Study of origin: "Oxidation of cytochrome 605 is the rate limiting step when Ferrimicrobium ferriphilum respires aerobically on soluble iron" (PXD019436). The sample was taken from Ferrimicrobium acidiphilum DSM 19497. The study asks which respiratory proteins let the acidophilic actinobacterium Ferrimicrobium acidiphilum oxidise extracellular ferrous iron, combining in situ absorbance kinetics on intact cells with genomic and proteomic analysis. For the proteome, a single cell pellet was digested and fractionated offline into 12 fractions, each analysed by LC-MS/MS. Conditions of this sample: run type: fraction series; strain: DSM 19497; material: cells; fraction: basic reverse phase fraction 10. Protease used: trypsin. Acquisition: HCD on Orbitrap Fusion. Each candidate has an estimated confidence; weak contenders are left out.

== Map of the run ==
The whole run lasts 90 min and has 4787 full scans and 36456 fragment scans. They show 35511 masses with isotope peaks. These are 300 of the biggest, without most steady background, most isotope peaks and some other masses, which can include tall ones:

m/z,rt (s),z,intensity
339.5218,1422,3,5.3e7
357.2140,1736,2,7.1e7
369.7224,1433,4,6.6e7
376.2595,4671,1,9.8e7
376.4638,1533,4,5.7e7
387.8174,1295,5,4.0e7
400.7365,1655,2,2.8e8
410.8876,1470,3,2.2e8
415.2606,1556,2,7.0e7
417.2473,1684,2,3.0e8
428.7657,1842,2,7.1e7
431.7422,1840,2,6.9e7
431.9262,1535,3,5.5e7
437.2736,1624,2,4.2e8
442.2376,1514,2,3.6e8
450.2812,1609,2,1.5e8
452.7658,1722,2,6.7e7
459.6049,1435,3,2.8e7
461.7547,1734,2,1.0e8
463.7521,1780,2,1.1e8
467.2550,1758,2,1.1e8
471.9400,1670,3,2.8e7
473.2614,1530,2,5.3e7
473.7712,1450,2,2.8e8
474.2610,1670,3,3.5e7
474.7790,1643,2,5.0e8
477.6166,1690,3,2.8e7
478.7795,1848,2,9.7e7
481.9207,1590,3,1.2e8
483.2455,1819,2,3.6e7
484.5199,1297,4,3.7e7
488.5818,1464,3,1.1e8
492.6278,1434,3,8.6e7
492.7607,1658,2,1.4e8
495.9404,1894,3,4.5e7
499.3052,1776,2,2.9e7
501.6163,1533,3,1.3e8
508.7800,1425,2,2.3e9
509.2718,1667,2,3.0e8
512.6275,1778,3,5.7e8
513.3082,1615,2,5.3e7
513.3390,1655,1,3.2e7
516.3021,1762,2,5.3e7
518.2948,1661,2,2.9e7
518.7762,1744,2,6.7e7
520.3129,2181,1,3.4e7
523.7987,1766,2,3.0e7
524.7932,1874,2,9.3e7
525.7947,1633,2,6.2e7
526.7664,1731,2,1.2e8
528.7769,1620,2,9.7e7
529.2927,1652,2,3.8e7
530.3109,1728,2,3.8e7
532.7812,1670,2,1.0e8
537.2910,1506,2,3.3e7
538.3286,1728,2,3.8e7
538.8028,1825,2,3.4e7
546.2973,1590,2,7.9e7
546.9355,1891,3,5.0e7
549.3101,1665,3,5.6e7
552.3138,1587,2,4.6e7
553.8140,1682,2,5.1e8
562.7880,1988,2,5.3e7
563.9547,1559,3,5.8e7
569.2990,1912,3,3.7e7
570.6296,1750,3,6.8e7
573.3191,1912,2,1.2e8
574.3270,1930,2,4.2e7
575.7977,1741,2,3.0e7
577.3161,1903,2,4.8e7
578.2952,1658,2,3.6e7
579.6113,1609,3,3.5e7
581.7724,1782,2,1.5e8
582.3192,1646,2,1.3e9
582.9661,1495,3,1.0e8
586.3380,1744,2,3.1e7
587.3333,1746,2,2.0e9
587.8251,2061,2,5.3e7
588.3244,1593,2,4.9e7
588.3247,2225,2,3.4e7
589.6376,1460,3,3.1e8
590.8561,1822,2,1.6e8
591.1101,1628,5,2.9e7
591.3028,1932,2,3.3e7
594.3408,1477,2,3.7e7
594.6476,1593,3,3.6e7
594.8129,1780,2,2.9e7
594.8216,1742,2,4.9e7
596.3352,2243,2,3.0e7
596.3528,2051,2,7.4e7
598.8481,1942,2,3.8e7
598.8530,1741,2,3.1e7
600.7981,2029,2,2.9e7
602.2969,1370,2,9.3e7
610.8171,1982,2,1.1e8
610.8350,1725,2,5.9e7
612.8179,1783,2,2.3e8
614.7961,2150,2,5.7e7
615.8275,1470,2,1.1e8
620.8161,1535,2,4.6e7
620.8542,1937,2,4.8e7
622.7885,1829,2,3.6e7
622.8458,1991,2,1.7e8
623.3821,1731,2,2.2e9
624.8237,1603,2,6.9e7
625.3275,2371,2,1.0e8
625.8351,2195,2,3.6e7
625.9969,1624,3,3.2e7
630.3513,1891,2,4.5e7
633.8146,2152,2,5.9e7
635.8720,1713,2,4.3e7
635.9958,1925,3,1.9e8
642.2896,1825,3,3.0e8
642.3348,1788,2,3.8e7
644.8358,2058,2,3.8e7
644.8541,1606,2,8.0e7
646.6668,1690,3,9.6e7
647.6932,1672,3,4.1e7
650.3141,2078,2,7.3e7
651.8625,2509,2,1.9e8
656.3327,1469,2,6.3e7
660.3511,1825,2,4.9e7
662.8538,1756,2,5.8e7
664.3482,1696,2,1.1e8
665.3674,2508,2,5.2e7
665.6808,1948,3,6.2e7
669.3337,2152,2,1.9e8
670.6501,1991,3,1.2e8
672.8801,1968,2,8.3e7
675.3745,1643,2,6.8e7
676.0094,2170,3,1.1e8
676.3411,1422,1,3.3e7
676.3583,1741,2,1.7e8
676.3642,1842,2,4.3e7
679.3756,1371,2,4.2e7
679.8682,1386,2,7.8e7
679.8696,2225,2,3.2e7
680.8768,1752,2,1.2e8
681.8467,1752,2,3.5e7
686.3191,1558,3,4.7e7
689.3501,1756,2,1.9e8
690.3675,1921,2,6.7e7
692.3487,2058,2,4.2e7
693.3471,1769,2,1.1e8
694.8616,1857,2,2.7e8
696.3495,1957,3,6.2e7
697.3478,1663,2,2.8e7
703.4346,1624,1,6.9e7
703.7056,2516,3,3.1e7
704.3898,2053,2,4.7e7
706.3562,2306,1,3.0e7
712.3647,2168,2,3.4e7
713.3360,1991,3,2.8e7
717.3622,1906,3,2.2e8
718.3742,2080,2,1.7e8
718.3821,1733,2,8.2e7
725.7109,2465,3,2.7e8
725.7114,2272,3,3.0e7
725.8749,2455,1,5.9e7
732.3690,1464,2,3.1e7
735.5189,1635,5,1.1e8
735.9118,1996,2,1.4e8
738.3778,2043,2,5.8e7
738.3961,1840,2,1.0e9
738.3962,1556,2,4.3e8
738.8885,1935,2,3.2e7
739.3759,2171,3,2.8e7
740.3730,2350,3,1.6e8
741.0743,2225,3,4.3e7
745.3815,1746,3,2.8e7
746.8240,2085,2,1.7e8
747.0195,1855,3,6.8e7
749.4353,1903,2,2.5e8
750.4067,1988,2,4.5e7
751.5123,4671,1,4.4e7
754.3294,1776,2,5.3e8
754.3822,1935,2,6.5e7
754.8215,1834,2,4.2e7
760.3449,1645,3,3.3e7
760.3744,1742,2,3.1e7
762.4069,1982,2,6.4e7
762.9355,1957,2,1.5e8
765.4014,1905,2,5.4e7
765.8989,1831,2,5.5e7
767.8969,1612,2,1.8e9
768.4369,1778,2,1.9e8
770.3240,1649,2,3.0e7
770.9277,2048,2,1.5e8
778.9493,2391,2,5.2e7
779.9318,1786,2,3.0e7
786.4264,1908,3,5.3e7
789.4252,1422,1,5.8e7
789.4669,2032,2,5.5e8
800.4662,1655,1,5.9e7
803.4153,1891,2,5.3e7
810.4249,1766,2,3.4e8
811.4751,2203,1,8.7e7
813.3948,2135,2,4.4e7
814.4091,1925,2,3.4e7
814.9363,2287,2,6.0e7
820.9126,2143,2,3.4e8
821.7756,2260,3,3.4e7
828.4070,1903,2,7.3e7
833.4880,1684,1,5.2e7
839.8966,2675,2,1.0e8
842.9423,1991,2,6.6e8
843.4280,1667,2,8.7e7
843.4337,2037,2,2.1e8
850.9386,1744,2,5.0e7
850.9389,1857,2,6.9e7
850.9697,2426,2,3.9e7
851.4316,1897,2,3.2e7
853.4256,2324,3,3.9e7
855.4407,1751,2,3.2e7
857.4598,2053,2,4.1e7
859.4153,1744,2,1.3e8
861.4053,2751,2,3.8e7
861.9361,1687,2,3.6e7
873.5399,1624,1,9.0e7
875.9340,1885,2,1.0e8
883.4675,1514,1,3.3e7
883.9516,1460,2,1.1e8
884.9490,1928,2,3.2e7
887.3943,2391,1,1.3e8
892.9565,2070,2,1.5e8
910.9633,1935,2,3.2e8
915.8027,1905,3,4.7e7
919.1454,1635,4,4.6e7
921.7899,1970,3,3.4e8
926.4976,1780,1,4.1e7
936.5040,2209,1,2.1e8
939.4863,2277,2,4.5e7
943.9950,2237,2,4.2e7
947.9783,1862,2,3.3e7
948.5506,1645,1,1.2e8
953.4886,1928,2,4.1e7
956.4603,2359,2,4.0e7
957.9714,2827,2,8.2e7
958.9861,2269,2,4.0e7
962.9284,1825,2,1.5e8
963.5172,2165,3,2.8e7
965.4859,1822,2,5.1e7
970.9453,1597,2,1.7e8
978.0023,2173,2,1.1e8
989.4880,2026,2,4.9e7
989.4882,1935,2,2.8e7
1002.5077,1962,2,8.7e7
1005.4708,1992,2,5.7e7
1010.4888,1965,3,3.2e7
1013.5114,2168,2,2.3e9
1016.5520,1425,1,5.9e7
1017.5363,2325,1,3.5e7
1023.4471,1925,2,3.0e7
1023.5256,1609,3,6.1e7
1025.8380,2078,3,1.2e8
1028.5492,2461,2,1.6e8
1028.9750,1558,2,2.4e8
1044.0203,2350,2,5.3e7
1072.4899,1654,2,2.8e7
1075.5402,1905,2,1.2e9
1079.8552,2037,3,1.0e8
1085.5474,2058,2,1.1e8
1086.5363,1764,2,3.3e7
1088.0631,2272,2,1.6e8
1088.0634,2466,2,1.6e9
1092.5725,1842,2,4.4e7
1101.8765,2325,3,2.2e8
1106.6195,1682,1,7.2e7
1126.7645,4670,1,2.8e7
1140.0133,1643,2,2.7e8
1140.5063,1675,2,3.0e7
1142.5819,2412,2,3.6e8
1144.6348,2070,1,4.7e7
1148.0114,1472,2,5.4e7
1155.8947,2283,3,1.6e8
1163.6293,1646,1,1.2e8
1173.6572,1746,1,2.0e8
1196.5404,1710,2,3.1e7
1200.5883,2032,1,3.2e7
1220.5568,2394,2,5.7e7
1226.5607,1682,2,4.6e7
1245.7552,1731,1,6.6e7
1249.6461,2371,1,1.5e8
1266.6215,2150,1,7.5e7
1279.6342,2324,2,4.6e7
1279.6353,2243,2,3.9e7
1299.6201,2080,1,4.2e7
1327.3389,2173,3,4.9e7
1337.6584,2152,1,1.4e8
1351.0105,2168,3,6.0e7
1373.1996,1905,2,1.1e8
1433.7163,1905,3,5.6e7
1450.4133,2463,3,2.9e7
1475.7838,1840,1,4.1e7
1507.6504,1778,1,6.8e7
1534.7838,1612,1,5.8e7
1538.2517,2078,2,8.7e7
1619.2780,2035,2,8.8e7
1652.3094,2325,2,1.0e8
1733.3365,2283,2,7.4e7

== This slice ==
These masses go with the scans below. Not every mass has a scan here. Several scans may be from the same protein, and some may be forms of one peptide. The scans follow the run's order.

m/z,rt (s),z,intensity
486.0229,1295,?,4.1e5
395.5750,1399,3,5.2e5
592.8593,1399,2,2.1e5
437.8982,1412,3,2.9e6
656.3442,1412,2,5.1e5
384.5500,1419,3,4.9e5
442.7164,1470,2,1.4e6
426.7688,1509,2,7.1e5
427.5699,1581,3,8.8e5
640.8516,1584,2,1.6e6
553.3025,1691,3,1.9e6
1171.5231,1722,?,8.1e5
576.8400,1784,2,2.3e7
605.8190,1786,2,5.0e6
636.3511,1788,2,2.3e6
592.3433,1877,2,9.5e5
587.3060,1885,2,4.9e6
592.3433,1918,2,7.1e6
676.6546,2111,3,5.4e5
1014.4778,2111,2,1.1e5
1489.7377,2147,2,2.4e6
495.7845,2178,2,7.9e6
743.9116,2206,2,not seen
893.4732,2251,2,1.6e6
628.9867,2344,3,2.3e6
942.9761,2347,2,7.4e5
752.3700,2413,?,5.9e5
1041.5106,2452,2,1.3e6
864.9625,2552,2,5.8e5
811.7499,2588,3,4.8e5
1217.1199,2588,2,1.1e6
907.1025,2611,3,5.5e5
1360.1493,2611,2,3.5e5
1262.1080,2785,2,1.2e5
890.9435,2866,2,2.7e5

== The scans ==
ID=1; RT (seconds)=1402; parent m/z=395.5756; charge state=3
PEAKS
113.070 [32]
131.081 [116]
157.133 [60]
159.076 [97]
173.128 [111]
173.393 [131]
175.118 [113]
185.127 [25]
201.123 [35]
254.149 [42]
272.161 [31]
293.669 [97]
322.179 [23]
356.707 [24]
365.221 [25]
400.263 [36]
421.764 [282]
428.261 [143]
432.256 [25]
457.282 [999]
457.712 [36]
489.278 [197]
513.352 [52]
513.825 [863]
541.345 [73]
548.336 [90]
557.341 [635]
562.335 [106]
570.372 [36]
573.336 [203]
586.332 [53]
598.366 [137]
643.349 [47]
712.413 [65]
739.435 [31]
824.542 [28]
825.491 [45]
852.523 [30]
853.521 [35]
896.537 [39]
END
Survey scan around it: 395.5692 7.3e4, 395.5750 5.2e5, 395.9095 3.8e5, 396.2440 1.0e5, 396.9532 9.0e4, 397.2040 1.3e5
Identified fragments: 131.08 [a2], 157.13 [int(LA-CO)], 159.08 [b2], 173.13 [int(SL-CO)], 175.12 [y1], 185.13 [int(LA)], 201.12 [int(SL)], 254.15 [b3-H2O], 272.16 [b3], 356.71 [y6-NH3 2+], 365.22 [y6 2+], 421.76 [y7 2+], 457.28 [y8 2+], 513.83 [y9 2+], 548.34 [y10-H2O 2+], 557.34 [y10 2+], 573.34 [y5], 712.41 [y6-NH3], 825.49 [y7-NH3], 896.54 [y8-NH3]
Suggested sequence: ASLAIRPSTLR
Confidence in the match: high, 99%
Likely also present: RLSALGPGGLSR [z=3] - 428.26 [b4], 432.26 [y4], 489.28 [y5], 541.35 [b5], 586.33 [y6], 598.37 [b6], 643.35 [y7]

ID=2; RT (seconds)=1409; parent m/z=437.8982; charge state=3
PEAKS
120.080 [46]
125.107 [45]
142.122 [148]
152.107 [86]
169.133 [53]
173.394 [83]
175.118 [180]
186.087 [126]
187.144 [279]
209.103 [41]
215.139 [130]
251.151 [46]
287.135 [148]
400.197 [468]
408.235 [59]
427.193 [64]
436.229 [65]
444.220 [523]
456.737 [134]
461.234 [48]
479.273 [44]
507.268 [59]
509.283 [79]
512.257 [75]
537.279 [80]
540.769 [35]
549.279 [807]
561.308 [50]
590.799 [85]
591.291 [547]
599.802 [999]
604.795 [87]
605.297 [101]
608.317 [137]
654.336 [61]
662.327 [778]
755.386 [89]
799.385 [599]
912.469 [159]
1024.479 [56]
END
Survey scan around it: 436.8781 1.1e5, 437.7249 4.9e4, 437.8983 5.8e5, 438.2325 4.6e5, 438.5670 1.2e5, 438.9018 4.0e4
Identified fragments: 120.08 [F immonium], 175.12 [y1], 186.09 [int(GQ)], 187.14 [a2], 209.10 [int(HA)], 215.14 [b2], 251.15 [int(LH)], 287.14 [int(TGQ)], 400.20 [y7 2+], 427.19 [y4-NH3], 436.23 [int(GQLH)], 444.22 [y4], 456.74 [y8 2+], 512.26 [y9-NH3 2+], 540.77 [y10-NH3 2+], 549.28 [y10 2+], 590.80 [y11-H2O 2+], 591.29 [y5], 599.80 [y11 2+], 662.33 [y6], 799.39 [y7], 912.47 [y8]
Suggested sequence: LTGQLHAFPGDR
Confidence in the match: high, 99%

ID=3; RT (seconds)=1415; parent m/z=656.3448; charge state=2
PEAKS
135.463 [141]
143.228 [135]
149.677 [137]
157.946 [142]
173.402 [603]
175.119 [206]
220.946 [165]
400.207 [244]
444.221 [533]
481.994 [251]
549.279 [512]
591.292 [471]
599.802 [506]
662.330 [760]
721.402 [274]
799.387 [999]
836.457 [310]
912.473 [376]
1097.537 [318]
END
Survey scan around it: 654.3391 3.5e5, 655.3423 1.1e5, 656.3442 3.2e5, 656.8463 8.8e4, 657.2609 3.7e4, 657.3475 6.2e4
Same neutral mass as scan 2, in a different charge state and at about the same time. Recurring here: that scan's y1, y4, y5, y6, y7, y8, y10 2+ and y11 2+.
Identified fragments: 175.12 [y1], 444.22 [y4], 549.28 [y10 2+], 591.29 [y5], 599.80 [y11 2+], 662.33 [y6], 721.40 [b7], 799.39 [y7], 912.47 [y8], 1097.54 [y10]
Suggested sequence: LTGQLHAFPGDR
Confidence in the match: high, 99%

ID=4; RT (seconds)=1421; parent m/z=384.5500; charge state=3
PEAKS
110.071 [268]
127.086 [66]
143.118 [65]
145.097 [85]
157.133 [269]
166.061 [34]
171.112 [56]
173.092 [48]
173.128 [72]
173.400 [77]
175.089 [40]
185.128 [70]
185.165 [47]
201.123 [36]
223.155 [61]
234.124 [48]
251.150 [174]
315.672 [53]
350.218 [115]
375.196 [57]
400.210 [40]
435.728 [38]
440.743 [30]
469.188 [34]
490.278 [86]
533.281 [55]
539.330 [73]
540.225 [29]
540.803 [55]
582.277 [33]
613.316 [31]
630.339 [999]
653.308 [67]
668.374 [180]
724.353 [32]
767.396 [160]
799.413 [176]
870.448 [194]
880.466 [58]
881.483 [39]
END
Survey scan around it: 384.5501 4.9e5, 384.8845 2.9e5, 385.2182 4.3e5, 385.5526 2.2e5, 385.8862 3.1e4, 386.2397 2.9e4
Identified fragments: 110.07 [H immonium], 145.10 [a2], 173.09 [b2], 173.13 [int(TV-CO)], 201.12 [int(TV)], 223.16 [int(LH-CO)], 251.15 [int(LH)], 315.67 [y5 2+], 350.22 [int(VLH)], 440.74 [y7 2+], 490.28 [y8 2+], 533.28 [y4], 540.80 [y9 2+], 613.32 [y5-NH3], 630.34 [y5], 767.40 [y6]
Suggested sequence: ATVLHPMNLR
Confidence in the match: high, 99%
Likely also present: AIVAMEAHLAK [z=3] - 185.13 [b2], 539.33 [y5], 668.37 [y6], 799.41 [y7], 870.45 [y8]

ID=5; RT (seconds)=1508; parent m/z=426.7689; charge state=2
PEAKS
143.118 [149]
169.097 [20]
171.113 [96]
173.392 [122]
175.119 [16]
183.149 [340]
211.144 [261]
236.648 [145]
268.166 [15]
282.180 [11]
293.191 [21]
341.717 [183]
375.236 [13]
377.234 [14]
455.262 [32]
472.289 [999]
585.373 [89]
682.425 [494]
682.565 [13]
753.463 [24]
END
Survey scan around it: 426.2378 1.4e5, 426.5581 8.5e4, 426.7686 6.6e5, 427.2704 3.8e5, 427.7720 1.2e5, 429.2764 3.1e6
Identified fragments: 143.12 [a2], 169.10 [int(AP)], 171.11 [b2], 175.12 [y1], 183.15 [int(PL-CO)], 211.14 [int(PL)], 236.65 [y4 2+], 268.17 [b3], 282.18 [int(APL)], 293.19 [y5 2+], 341.72 [y6 2+], 375.24 [y3], 377.23 [y7 2+], 455.26 [y4-NH3], 472.29 [y4], 585.37 [y5], 682.43 [y6], 753.46 [y7]
Suggested sequence: VAPLPLSR
Confidence in the match: high, 99%

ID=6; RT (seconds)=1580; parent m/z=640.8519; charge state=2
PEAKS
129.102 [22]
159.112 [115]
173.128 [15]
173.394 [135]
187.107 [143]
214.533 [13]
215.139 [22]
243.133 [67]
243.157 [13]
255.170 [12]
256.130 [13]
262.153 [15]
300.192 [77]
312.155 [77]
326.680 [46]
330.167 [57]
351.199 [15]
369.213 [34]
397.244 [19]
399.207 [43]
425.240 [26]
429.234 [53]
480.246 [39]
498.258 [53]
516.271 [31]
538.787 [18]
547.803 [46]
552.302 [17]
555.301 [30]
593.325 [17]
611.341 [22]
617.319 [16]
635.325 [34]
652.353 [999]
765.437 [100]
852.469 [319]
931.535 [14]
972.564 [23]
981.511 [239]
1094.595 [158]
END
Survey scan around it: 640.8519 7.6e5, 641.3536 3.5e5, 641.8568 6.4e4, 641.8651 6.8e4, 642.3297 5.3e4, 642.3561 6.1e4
Identified fragments: 159.11 [a2], 187.11 [b2], 215.14 [int(LE-CO)], 243.13 [int(LE)], 262.15 [y2], 300.19 [b3], 312.16 [int(LES-H2O)], 326.68 [y6 2+], 330.17 [int(LES)], 399.21 [y3], 429.23 [b4], 498.26 [b5-H2O], 516.27 [b5], 547.80 [y10 2+], 555.30 [y5], 611.34 [b6-H2O], 635.33 [y6-NH3], 652.35 [y6], 765.44 [y7], 852.47 [y8], 981.51 [y9], 1094.60 [y10]
Suggested sequence: SVLESIPGVHSR
Confidence in the match: high, 99%

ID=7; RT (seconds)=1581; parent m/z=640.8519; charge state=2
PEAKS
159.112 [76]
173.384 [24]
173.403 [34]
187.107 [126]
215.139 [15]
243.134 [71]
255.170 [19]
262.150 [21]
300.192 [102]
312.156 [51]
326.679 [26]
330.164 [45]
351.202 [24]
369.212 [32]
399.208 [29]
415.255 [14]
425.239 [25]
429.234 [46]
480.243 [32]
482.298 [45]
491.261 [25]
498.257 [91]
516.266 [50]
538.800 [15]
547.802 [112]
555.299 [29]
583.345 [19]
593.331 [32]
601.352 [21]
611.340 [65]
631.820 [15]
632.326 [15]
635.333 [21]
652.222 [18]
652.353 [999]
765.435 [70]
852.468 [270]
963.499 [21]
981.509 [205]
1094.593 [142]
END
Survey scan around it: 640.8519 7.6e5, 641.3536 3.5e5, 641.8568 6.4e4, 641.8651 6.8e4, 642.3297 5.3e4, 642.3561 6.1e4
The same precursor as scan 6 and at about the same time. Shared peaks include scan 6's y5, y6, y6 2+, y7, y8, y9, y10 and y10 2+.
Identified fragments: 159.11 [a2], 187.11 [b2], 215.14 [int(LE-CO)], 243.13 [int(LE)], 262.15 [y2], 300.19 [b3], 312.16 [int(LES-H2O)], 326.68 [y6 2+], 330.16 [int(LES)], 399.21 [y3], 429.23 [b4], 491.26 [y9 2+], 498.26 [b5-H2O], 516.27 [b5], 538.80 [y10-H2O 2+], 547.80 [y10 2+], 555.30 [y5], 611.34 [b6-H2O], 652.35 [y6], 765.44 [y7], 852.47 [y8], 963.50 [y9-H2O], 981.51 [y9], 1094.59 [y10]
Suggested sequence: SVLESIPGVHSR
Confidence in the match: high, 99%

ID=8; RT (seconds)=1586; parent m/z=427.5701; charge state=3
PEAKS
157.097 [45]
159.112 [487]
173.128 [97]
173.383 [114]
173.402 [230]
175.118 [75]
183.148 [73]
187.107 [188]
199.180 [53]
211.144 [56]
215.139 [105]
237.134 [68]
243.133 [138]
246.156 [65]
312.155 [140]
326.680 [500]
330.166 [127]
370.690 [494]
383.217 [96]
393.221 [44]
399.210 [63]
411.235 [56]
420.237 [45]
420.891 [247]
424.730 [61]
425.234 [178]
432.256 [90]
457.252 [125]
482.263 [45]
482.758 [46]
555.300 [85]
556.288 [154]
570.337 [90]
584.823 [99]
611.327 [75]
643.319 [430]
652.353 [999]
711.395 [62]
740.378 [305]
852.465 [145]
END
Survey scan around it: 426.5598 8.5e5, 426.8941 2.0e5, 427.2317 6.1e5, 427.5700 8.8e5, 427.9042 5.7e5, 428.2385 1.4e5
Same neutral mass as scan 6, in a different charge state and at about the same time. Recurring here: that scan's b2, y3, y5, y6, y6 2+ and y8.
Identified fragments: 157.10 [int(GV)], 159.11 [a2], 175.12 [y1], 183.15 [int(IP-CO)], 187.11 [b2], 211.14 [int(IP)], 215.14 [int(LE-CO)], 237.13 [int(VH)], 243.13 [int(LE)], 312.16 [int(LES-H2O)], 326.68 [y6 2+], 330.17 [int(LES)], 383.22 [y7 2+], 399.21 [y3], 555.30 [y5], 652.35 [y6], 852.47 [y8]
Suggested sequence: SVLESIPGVHSR
Confidence in the match: high, 99%

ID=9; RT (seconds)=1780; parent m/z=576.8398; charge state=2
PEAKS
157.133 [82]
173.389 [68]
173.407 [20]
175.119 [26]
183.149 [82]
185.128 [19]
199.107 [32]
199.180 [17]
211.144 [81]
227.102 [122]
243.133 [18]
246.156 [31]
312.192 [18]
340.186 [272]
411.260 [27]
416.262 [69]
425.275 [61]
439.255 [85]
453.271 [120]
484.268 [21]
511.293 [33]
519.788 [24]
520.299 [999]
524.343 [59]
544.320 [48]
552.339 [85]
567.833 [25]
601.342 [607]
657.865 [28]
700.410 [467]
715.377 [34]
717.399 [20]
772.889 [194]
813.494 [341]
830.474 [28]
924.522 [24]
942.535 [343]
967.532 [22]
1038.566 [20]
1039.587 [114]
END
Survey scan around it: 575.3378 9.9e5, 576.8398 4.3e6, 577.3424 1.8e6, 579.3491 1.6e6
Identified fragments: 157.13 [int(IA-CO)], 175.12 [y1], 183.15 [a2], 185.13 [int(IA)], 199.11 [int(PE-CO)], 211.14 [b2], 227.10 [int(PE)], 243.13 [int(EL)], 246.16 [y2], 312.19 [a3], 340.19 [b3], 416.26 [y4], 425.28 [a4], 439.26 [int(PELV)], 453.27 [b4], 511.29 [y10-H2O 2+], 520.30 [y10 2+], 524.34 [a5], 544.32 [y5], 552.34 [b5], 567.83 [precursor-H2O 2+], 601.34 [y6], 700.41 [y7], 813.49 [y8], 924.52 [y9-H2O], 942.54 [y9], 1039.59 [y10]
Suggested sequence: LPELVGQGIAR
Confidence in the match: high, 99%

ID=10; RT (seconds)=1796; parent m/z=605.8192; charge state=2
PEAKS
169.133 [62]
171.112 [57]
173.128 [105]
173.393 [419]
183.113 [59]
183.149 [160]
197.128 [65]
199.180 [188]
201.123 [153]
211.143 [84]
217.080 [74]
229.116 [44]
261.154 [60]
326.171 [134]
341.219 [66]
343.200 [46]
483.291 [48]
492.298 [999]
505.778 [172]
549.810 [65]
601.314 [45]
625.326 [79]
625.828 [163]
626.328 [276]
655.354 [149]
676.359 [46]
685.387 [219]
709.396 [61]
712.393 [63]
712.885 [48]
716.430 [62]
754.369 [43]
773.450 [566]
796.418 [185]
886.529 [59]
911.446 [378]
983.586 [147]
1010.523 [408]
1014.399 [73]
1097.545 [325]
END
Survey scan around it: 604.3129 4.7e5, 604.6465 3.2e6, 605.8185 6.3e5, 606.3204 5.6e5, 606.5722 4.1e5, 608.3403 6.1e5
Identified fragments: 173.13 [a2], 183.11 [b2-H2O], 201.12 [b2], 261.15 [y2], 796.42 [y7], 911.45 [y8], 1010.52 [y9], 1097.55 [y10]
Suggested sequence: ISVDSSTLFNK
Confidence in the match: high, 99%
Likely also present: LDPIGTVQIAGK [z=2] - 229.12 [b2], 326.17 [b3], 716.43 [y7], 773.45 [y8], 886.53 [y9], 983.59 [y10]

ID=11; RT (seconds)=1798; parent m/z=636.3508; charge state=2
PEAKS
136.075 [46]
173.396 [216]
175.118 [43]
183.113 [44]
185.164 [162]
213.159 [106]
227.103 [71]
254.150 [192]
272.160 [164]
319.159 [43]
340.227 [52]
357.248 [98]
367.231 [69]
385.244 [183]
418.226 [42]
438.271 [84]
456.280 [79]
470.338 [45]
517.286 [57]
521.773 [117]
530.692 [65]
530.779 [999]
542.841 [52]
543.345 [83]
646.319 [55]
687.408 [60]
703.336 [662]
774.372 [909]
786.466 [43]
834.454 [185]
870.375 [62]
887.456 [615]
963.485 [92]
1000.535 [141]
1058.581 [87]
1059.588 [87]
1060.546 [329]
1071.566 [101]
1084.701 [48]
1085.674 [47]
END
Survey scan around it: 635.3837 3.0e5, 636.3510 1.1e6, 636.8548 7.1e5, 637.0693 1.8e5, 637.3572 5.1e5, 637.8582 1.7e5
Identified fragments: 175.12 [y1], 183.11 [b2-H2O], 254.15 [b3-H2O], 272.16 [b3], 357.25 [a4], 367.23 [b4-H2O], 385.24 [b4], 646.32 [y5], 703.34 [y6], 774.37 [y7], 887.46 [y8], 1000.54 [y9]
Suggested sequence: LSALLAGEDNIR
Confidence in the match: high, 99%

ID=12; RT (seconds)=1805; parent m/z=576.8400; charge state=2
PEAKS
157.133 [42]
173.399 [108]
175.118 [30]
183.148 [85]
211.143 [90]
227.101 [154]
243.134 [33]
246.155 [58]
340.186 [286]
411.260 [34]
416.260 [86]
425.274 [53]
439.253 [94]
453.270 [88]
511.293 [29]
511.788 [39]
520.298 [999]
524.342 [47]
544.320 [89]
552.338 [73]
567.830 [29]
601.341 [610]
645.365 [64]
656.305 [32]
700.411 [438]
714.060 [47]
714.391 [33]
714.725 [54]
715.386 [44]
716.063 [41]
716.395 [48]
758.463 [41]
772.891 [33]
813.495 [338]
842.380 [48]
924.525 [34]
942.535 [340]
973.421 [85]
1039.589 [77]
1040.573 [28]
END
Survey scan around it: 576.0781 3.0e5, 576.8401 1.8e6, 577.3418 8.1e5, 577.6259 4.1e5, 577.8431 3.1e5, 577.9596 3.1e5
Same precursor as scan 9 and at about the same time. The peaks in common include scan 9's y4, y5, y6, y7, y8, y9, y10 and y10 2+.
Identified fragments: 175.12 [y1], 183.15 [a2], 211.14 [b2], 227.10 [int(PE)], 243.13 [int(EL)], 246.16 [y2], 340.19 [b3], 416.26 [y4], 425.27 [a4], 439.25 [int(PELV)], 453.27 [b4], 511.29 [y10-H2O 2+], 511.79 [y10-NH3 2+], 520.30 [y10 2+], 524.34 [a5], 544.32 [y5], 552.34 [b5], 567.83 [precursor-H2O 2+], 601.34 [y6], 700.41 [y7], 813.50 [y8], 924.53 [y9-H2O], 942.54 [y9], 1039.59 [y10]
Suggested sequence: LPELVGQGIAR
Confidence in the match: high, 99%

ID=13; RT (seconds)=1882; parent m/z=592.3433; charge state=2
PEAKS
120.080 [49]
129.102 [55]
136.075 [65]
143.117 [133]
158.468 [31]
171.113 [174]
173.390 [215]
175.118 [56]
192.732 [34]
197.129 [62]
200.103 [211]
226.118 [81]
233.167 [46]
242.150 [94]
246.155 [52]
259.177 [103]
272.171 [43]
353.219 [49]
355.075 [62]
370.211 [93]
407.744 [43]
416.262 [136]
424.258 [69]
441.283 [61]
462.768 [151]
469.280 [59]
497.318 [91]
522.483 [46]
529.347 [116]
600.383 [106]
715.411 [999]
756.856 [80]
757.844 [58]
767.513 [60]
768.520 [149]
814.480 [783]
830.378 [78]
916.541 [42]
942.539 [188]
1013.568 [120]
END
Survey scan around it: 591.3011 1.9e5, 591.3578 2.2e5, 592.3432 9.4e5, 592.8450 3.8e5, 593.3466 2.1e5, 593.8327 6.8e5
Identified fragments: 143.12 [a2], 171.11 [b2], 175.12 [y1], 200.10 [int(AQ)], 242.15 [b3], 246.16 [y2], 370.21 [b4], 407.74 [y8 2+], 416.26 [y4], 441.28 [a5], 469.28 [b5], 529.35 [y5], 600.38 [y6], 715.41 [y7], 814.48 [y8], 942.54 [y9], 1013.57 [y10]
Suggested sequence: GLAQVN(+0.98)ALGLAR
Confidence in the match: high, 99%

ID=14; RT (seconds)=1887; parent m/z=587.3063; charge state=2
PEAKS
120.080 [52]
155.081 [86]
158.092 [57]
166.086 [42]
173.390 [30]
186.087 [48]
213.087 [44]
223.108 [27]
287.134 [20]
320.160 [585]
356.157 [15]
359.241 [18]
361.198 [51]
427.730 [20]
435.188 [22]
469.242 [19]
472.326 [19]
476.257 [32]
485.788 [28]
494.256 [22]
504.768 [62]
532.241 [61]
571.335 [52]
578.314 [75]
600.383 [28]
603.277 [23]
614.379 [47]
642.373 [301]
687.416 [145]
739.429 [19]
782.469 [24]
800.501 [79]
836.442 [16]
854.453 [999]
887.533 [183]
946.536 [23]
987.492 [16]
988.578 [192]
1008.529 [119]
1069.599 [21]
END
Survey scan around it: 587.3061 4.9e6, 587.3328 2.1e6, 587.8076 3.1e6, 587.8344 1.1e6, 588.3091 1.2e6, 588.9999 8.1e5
Identified fragments: 120.08 [F immonium], 155.08 [int(PG)], 166.09 [y1], 213.09 [int(PD)], 223.11 [y2], 320.16 [y3], 361.20 [b3], 427.73 [b8 2+], 435.19 [y4], 476.26 [b9 2+], 504.77 [b10 2+], 532.24 [y5], 571.34 [b5], 603.28 [y6], 614.38 [a6], 642.37 [b6], 739.43 [b7], 836.44 [b8-H2O], 854.45 [b8], 1008.53 [b10]
Suggested sequence: FGRPLAPDPGF
Confidence in the match: high, 99%
Likely also present: NATSLSQLALR [z=2] - 186.09 [b2], 287.13 [b3], 359.24 [y3], 472.33 [y4], 600.38 [y5], 687.42 [y6], 800.50 [y7], 887.53 [y8], 988.58 [y9]

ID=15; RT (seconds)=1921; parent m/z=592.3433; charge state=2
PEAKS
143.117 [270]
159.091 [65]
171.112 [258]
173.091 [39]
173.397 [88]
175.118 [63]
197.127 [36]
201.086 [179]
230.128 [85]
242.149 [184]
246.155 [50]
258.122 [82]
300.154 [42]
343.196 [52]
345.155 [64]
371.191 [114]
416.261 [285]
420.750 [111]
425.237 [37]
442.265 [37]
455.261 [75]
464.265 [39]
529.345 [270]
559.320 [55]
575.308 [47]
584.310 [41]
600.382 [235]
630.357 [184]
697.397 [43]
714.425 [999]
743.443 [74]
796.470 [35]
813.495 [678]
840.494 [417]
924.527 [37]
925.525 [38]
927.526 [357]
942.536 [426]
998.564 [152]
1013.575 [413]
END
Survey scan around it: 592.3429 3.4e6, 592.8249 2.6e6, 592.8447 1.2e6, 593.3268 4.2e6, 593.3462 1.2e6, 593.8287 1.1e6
Same precursor as scan 13. A modification may sit on another residue here, which would move the fragments between the two sites. Shared peaks include that scan's b3, y1, y2, y4, y5, y6, y9 and y10.
Identified fragments: 143.12 [a2], 171.11 [b2], 173.09 [int(AQ(+0.98)-CO)], 175.12 [y1], 201.09 [int(AQ(+0.98))], 242.15 [b3], 246.16 [y2], 300.15 [int(AQ(+0.98)V)], 343.20 [a4], 371.19 [b4], 416.26 [y4], 529.35 [y5], 584.31 [b6], 600.38 [y6], 697.40 [y7-NH3], 714.43 [y7], 796.47 [y8-NH3], 813.50 [y8], 925.53 [y9-NH3], 942.54 [y9], 1013.58 [y10]
Suggested sequence: GLAQ(+0.98)VNALGLAR
Confidence in the match: high, 99%

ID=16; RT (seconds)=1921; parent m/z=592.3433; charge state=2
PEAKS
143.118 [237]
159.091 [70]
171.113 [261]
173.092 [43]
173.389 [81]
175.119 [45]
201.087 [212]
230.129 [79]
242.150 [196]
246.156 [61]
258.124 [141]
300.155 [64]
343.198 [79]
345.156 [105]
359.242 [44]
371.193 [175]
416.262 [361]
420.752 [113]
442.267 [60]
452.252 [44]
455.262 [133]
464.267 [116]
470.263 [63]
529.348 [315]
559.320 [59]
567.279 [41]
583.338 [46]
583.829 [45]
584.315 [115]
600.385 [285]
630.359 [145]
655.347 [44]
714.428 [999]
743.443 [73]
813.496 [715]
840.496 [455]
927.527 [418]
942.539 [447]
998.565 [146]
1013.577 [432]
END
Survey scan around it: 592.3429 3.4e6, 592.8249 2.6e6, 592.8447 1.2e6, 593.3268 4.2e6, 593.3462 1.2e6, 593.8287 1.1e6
Same precursor as scan 13. A modification may sit on another residue here, which would move the fragments between the two sites. Recurring here: scan 13's b3, y1, y2, y4, y5, y6, y9 and y10.
Identified fragments: 143.12 [a2], 171.11 [b2], 173.09 [int(AQ(+0.98)-CO)], 175.12 [y1], 201.09 [int(AQ(+0.98))], 242.15 [b3], 246.16 [y2], 300.16 [int(AQ(+0.98)V)], 343.20 [a4], 359.24 [y3], 371.19 [b4], 416.26 [y4], 442.27 [a5], 452.25 [b5-H2O], 470.26 [b5], 529.35 [y5], 567.28 [b6-NH3], 583.34 [precursor-H2O 2+], 583.83 [precursor-NH3 2+], 600.39 [y6], 655.35 [b7], 714.43 [y7], 813.50 [y8], 942.54 [y9], 1013.58 [y10]
Suggested sequence: GLAQ(+0.98)VNALGLAR
Confidence in the match: high, 99%

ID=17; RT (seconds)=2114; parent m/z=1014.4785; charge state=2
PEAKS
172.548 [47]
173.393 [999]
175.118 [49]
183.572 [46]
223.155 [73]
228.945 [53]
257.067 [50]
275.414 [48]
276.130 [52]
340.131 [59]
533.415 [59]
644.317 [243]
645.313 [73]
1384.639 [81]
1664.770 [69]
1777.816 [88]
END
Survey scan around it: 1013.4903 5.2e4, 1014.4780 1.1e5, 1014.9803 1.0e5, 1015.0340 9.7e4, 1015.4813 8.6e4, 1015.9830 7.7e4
Identified fragments: 175.12 [y1], 223.16 [a2], 644.32 [y5], 1384.64 [b13], 1777.82 [y16]
Suggested sequence: HLLSMSSGLVEDDPWADR
Confidence in the match: low, 60%

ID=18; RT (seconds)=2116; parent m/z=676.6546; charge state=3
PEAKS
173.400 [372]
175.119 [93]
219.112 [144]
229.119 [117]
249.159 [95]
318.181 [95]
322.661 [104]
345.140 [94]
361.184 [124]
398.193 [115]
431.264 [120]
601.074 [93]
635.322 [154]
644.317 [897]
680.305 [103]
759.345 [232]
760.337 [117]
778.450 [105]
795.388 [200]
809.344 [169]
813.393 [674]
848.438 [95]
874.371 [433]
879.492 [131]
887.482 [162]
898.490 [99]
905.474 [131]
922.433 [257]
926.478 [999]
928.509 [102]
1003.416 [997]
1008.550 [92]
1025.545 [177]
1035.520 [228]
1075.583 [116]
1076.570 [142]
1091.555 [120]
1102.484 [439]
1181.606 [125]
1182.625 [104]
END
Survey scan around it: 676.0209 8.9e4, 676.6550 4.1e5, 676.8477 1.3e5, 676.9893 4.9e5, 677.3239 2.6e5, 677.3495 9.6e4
Identified fragments: 175.12 [y1], 229.12 [int(VE)], 322.66 [y5 2+], 361.18 [y3], 398.19 [b8-H2O 2+], 644.32 [y5], 759.35 [y6], 795.39 [b8-H2O], 813.39 [b8], 874.37 [y7], 926.48 [b9], 1003.42 [y8], 1025.55 [b10], 1102.48 [y9]
Suggested sequence: HLLSMSSGLVEDDPWADR
Confidence in the match: high, 99%

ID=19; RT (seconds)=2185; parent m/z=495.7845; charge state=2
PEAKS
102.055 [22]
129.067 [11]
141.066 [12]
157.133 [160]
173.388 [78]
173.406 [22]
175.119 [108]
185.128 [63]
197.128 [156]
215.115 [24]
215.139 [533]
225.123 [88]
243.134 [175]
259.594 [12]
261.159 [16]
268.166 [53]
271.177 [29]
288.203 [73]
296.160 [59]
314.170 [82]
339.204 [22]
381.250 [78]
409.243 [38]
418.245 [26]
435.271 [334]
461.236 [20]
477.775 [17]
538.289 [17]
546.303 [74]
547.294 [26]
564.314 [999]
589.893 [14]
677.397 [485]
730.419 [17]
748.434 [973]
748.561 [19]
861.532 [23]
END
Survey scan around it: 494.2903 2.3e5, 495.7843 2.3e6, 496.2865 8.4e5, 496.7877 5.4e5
Identified fragments: 102.06 [a1], 157.13 [int(LA-CO)], 175.12 [y1], 185.13 [int(LA)], 215.14 [a2], 225.12 [b2-H2O], 243.13 [b2], 261.16 [int(FL)], 271.18 [y2-NH3], 288.20 [y2], 296.16 [b3-H2O], 314.17 [b3], 339.20 [y5 2+], 409.24 [b4-H2O], 418.25 [y3-NH3], 435.27 [y3], 461.24 [int(AIEF)], 538.29 [b5-H2O], 546.30 [y4-H2O], 564.31 [y4], 677.40 [y5], 730.42 [y6-H2O], 748.43 [y6]
Suggested sequence: ELAIEFLR
Confidence in the match: high, 99%

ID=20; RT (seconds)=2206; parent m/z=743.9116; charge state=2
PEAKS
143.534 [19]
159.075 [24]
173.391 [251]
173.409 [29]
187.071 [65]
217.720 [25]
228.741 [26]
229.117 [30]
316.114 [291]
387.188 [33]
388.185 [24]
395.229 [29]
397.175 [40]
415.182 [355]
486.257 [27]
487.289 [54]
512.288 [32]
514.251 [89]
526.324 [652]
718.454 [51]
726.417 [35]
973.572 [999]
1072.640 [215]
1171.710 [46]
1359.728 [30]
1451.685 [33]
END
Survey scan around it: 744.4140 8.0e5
Identified fragments: 159.08 [a2], 187.07 [b2], 229.12 [int(EV)], 316.11 [b3], 387.19 [a4], 395.23 [y3], 397.18 [b4-H2O], 415.18 [b4], 486.26 [a5], 487.29 [y9 2+], 514.25 [b5], 718.45 [y6], 973.57 [y9], 1072.64 [y10], 1171.71 [y11]
Suggested sequence: DAEVVPSAPIIFTK
Confidence in the match: fairly high, 90%

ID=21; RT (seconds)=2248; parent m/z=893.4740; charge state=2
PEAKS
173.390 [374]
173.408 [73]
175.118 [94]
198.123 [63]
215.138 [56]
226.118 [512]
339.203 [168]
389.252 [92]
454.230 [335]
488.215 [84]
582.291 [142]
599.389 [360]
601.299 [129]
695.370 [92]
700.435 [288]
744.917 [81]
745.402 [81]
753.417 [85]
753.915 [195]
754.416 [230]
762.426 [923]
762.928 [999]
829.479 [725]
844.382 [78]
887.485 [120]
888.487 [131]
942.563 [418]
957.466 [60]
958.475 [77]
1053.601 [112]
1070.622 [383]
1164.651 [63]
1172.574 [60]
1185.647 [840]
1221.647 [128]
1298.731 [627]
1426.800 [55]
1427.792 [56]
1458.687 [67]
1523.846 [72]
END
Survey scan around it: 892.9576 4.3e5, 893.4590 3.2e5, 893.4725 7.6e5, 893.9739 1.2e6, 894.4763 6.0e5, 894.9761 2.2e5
Identified fragments: 175.12 [y1], 198.12 [int(PQ-CO)], 215.14 [int(IT)], 226.12 [int(PQ)], 339.20 [int(PQL)], 389.25 [y3], 454.23 [int(DPQL)], 488.22 [b4], 582.29 [int(PQLDQ)], 599.39 [y5], 601.30 [b5], 695.37 [int(PQLDQI)], 700.44 [y6], 753.42 [y13-H2O 2+], 753.92 [y13-NH3 2+], 754.42 [y13-NH3 2+ M+1], 762.43 [y13 2+], 762.93 [y13 2+ M+1], 829.48 [y7], 844.38 [b7], 942.56 [y8], 957.47 [b8], 1053.60 [y9-NH3], 1070.62 [y9], 1185.65 [y10], 1298.73 [y11], 1426.80 [y12], 1427.79 [y12 M+1], 1523.85 [y13]
Suggested sequence: FDPQLDQIETPITIR
Confidence in the match: high, 99%

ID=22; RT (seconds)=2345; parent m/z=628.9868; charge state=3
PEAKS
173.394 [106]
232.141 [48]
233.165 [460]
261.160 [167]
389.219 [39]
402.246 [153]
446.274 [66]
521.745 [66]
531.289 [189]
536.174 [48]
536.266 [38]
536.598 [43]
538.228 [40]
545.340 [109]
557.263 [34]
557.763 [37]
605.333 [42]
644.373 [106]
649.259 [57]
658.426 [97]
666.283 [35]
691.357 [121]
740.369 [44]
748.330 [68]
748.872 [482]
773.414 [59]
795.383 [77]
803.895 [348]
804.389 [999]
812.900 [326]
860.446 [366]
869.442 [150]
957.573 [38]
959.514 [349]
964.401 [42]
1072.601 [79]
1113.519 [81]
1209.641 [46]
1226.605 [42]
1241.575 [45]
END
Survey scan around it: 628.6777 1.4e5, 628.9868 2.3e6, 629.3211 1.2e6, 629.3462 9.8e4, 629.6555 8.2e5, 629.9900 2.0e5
Identified fragments: 232.14 [y2], 233.17 [a2], 261.16 [b2], 389.22 [b3], 402.25 [y4], 531.29 [y5], 605.33 [y11 2+], 644.37 [y6], 691.36 [y13 2+], 748.87 [y14 2+], 773.41 [y7], 803.90 [y15-H2O 2+], 804.39 [y15-NH3 2+], 812.90 [y15 2+], 860.45 [y8], 869.44 [y16 2+], 959.51 [y9], 1072.60 [y10], 1241.58 [b11]
Suggested sequence: FLQN(+0.98)GDHIVSEIEGIGR
Confidence in the match: high, 99%

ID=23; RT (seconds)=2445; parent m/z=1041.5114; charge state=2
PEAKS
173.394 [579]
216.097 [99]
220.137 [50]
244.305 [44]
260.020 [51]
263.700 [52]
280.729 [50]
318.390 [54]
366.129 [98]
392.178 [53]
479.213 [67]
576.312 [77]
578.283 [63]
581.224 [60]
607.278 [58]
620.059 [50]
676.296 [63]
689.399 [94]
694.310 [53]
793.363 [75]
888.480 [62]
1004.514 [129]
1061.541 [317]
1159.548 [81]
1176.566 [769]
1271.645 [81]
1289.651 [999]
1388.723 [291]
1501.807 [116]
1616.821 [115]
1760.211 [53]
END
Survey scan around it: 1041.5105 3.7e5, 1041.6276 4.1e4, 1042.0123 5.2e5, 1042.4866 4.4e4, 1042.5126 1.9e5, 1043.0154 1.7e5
Identified fragments: 216.10 [b2], 366.13 [int(SYD)], 479.21 [int(SYDL)], 576.31 [y6], 581.22 [b5], 676.30 [b6-H2O], 689.40 [y7], 694.31 [b6], 793.36 [b7], 1004.51 [y9], 1061.54 [y10], 1159.55 [y11-NH3], 1176.57 [y11], 1271.65 [y12-H2O], 1289.65 [y12], 1388.72 [y13], 1501.81 [y14], 1616.82 [y15]
Suggested sequence: SQSYDLVLN(+0.98)GWELGSGSIR
Confidence in the match: high, 99%

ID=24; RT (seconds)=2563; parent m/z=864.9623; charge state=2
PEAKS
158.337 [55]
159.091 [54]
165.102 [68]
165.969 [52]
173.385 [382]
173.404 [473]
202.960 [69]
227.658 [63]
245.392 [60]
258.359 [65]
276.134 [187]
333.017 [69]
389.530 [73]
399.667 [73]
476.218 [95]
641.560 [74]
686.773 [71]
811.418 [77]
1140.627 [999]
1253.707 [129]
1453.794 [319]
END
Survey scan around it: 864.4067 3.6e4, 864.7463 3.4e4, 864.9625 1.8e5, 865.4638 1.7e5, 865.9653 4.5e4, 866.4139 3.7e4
Identified fragments: 276.13 [b2], 476.22 [b4], 1140.63 [y10], 1253.71 [y11], 1453.79 [y13]
Suggested sequence: FQAELPALELEELAR
Confidence in the match: low, 60%

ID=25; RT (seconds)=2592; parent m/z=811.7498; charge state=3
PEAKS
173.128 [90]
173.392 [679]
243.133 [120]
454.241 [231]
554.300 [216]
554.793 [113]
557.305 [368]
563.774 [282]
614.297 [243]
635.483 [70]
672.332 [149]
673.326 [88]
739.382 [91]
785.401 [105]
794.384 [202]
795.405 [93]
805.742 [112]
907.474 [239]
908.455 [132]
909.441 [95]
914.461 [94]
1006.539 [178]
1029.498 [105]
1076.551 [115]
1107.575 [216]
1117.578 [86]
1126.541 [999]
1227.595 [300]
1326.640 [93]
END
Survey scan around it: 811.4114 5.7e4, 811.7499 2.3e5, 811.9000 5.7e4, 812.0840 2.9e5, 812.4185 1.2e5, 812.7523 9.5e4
Identified fragments: 173.13 [a2], 243.13 [int(EL)], 557.31 [y5], 563.77 [y10 2+], 614.30 [y11 2+], 672.33 [y6], 805.74 [precursor-H2O 3+], 914.46 [y8], 1029.50 [y9], 1107.58 [b12], 1126.54 [y10], 1227.60 [y11], 1326.64 [y12]
Suggested sequence: SLPGASPMGPVLVTPDELDPLGDR
Confidence in the match: fairly high, 90%

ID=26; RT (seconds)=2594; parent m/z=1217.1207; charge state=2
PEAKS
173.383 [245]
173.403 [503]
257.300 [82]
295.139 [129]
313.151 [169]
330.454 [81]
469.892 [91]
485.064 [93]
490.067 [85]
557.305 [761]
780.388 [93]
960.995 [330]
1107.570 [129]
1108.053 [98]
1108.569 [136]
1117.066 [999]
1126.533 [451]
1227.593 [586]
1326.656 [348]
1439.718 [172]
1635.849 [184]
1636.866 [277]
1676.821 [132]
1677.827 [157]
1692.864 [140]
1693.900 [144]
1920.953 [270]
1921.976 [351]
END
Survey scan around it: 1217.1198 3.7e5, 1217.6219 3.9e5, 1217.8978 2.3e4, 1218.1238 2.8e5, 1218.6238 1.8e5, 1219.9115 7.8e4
Same neutral mass as scan 25, in a different charge state and at about the same time. Recurring here: scan 25's b12, y5, y10, y11 and y12.
Identified fragments: 313.15 [int(PGAS)], 557.31 [y5], 961.00 [y18 2+], 1107.57 [b12], 1108.05 [y22-H2O 2+], 1108.57 [y22-NH3 2+], 1117.07 [y22 2+], 1126.53 [y10], 1227.59 [y11], 1326.66 [y12], 1439.72 [y13], 1635.85 [y15], 1636.87 [y15 M+1], 1692.86 [y16], 1920.95 [y18]
Suggested sequence: SLPGASPMGPVLVTPDELDPLGDR
Confidence in the match: fairly high, 90%

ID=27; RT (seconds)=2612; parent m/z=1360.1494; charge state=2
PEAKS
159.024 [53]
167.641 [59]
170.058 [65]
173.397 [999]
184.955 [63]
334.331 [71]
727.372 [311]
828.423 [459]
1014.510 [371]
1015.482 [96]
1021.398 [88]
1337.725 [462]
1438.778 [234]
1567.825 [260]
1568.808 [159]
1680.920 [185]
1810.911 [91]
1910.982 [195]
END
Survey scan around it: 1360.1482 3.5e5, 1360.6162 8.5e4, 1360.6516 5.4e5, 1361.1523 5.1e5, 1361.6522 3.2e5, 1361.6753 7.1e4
Identified fragments: 727.37 [y7], 828.42 [y8], 1014.51 [y9], 1021.40 [b9-H2O], 1337.73 [y12], 1438.78 [y13], 1567.83 [y14], 1680.92 [y15], 1910.98 [y17]
Suggested sequence: SMEEQGFTEIETPLLWTPTPEGAR
Confidence in the match: fairly high, 90%

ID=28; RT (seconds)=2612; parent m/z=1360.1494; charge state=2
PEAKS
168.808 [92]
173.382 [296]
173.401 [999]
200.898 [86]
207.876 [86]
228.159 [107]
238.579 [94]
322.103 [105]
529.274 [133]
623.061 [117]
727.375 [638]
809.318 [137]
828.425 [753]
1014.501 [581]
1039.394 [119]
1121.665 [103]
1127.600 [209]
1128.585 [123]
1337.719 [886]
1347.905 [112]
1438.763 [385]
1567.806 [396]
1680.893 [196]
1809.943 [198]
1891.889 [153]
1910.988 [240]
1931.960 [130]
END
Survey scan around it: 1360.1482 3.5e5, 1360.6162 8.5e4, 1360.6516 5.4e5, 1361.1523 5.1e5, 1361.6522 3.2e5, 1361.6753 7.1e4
The same precursor as scan 27 and at about the same time. The peaks in common include that scan's y7, y8, y9, y12, y13, y14, y15 and y17.
Identified fragments: 529.27 [y5], 727.38 [y7], 809.32 [b7], 828.43 [y8], 1014.50 [y9], 1039.39 [b9], 1127.60 [y10], 1337.72 [y12], 1438.76 [y13], 1567.81 [y14], 1680.89 [y15], 1809.94 [y16], 1891.89 [b16], 1910.99 [y17]
Suggested sequence: SMEEQGFTEIETPLLWTPTPEGAR
Confidence in the match: fairly high, 90%

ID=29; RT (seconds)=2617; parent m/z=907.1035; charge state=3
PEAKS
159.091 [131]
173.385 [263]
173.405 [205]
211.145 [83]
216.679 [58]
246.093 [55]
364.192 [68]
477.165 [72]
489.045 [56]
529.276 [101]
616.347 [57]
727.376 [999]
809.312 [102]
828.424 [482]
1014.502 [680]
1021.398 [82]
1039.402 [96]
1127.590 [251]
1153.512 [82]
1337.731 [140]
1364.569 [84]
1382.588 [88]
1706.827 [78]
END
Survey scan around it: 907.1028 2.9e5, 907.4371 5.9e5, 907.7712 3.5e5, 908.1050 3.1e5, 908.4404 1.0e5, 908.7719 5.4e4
Same neutral mass as scan 27, in a different charge state and at about the same time. The peaks in common include scan 27's y7, y8, y9 and y12.
Identified fragments: 159.09 [W immonium], 211.15 [int(PL)], 364.19 [y7 2+], 477.17 [b4], 529.28 [y5], 727.38 [y7], 809.31 [b7], 828.42 [y8], 1014.50 [y9], 1021.40 [b9-H2O], 1039.40 [b9], 1127.59 [y10], 1337.73 [y12], 1364.57 [b12-H2O], 1382.59 [b12]
Suggested sequence: SMEEQGFTEIETPLLWTPTPEGAR
Confidence in the match: fairly high, 90%

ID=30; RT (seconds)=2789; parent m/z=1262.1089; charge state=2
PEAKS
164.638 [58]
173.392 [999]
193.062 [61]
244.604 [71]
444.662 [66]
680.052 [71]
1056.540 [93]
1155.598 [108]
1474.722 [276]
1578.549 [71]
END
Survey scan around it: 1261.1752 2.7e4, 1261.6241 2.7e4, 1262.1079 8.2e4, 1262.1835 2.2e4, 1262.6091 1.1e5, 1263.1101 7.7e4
Identified fragments: 1056.54 [y9], 1155.60 [y10], 1474.72 [y13]
Suggested sequence: GMEFDSVALVGFDVPEEGDLLQR
Confidence in the match: low, 60%

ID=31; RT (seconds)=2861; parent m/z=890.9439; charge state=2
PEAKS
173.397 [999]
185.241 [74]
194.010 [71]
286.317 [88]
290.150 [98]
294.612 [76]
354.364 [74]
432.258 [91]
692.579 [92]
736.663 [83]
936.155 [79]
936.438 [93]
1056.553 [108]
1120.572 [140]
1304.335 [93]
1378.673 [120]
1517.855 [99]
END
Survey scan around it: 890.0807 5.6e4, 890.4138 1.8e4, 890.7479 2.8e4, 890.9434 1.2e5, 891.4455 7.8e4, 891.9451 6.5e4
Identified fragments: 290.15 [b3], 432.26 [y4], 936.44 [y8], 1120.57 [y10], 1378.67 [y12]
Suggested sequence: AAFLEEAIM(+15.99)DLELGSR
Confidence in the match: fairly high, 90%

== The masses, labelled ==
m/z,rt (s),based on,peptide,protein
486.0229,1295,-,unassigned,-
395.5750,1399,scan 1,ASLAIRPSTLR,pbpE
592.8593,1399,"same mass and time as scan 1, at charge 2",ASLAIRPSTLR,pbpE
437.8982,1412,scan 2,LTGQLHAFPGDR,ribH
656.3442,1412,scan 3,LTGQLHAFPGDR,ribH
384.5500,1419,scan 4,ATVLHPMNLR,helD
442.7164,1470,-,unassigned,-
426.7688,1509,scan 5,VAPLPLSR,aspS
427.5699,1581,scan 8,SVLESIPGVHSR,glpC1
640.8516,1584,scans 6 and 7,SVLESIPGVHSR,glpC1
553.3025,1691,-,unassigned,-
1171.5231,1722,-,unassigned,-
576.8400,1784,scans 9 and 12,LPELVGQGIAR,paaF2
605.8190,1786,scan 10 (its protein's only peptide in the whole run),ISVDSSTLFNK,dxr (rests on one peptide)
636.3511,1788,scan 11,LSALLAGEDNIR,aspS
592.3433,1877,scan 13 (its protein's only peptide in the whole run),GLAQVN(+0.98)ALGLAR,Lipoprotein (A0A0D8FYD6) (rests on one peptide)
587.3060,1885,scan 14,FGRPLAPDPGF,paaF2
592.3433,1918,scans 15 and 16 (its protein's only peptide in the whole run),GLAQ(+0.98)VNALGLAR,Lipoprotein (A0A0D8FYD6) (rests on one peptide)
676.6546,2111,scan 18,HLLSMSSGLVEDDPWADR,pbpE
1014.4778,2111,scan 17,HLLSMSSGLVEDDPWADR (uncertain),"pbpE, if the peptide is right"
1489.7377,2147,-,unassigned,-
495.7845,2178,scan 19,ELAIEFLR,helD
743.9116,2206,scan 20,DAEVVPSAPIIFTK,Ureidoglycolate lyase (A0A0D8FT94)
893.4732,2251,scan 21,FDPQLDQIETPITIR,pbpE
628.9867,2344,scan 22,FLQN(+0.98)GDHIVSEIEGIGR,Ureidoglycolate lyase (A0A0D8FT94)
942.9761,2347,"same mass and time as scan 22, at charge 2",FLQN(+0.98)GDHIVSEIEGIGR,Ureidoglycolate lyase (A0A0D8FT94)
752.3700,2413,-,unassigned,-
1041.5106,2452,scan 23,SQSYDLVLN(+0.98)GWELGSGSIR,aspS
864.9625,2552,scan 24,FQAELPALELEELAR (uncertain),"Transketolase C-terminal domain-containing protein (A0A0D8FYA3), if the peptide is right"
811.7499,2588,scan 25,SLPGASPMGPVLVTPDELDPLGDR,Ureidoglycolate lyase (A0A0D8FT94)
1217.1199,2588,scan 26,SLPGASPMGPVLVTPDELDPLGDR,Ureidoglycolate lyase (A0A0D8FT94)
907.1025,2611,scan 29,SMEEQGFTEIETPLLWTPTPEGAR,aspS
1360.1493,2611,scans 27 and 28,SMEEQGFTEIETPLLWTPTPEGAR,aspS
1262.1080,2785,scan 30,GMEFDSVALVGFDVPEEGDLLQR (uncertain),"helD, if the peptide is right"
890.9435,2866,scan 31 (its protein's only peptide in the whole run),AAFLEEAIM(+15.99)DLELGSR,rsmG (rests on one peptide)

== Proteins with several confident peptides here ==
- Scans 1, 18 and 21: 3 peptides of Penicillin-binding protein 4 (pbpE, A0A0D8FQP7). These scans cover residues 119-151 and 282-292 of its 498 residues. Scan 17 may belong here too.
- Scans 4 and 19: 2 peptides of Helicase IV (helD, A0A0D8FYP0). These scans cover residues 136-145 and 370-377 of its 725 residues. Scan 30 may belong here too.
- Scans 5, 11, 23, 27, 28 and 29: 4 peptides of Aspartate--tRNA(Asp/Asn) ligase (aspS, A0A0D8FR63). These scans cover residues 161-184, 326-333, 471-489 and 538-549 of its 589 residues.
- Scans 9, 12 and 14: 2 peptides of 2,3-dehydroadipyl-CoA hydratase (paaF2, A0A0D8FU76). These scans cover residues 165-175 and 260-270 of its 270 residues.
- Scans 20, 22, 25 and 26: 3 peptides of Ureidoglycolate lyase (FEAC_17270, A0A0D8FT94). These scans cover residues 90-103, 177-200 and 259-275 of its 283 residues.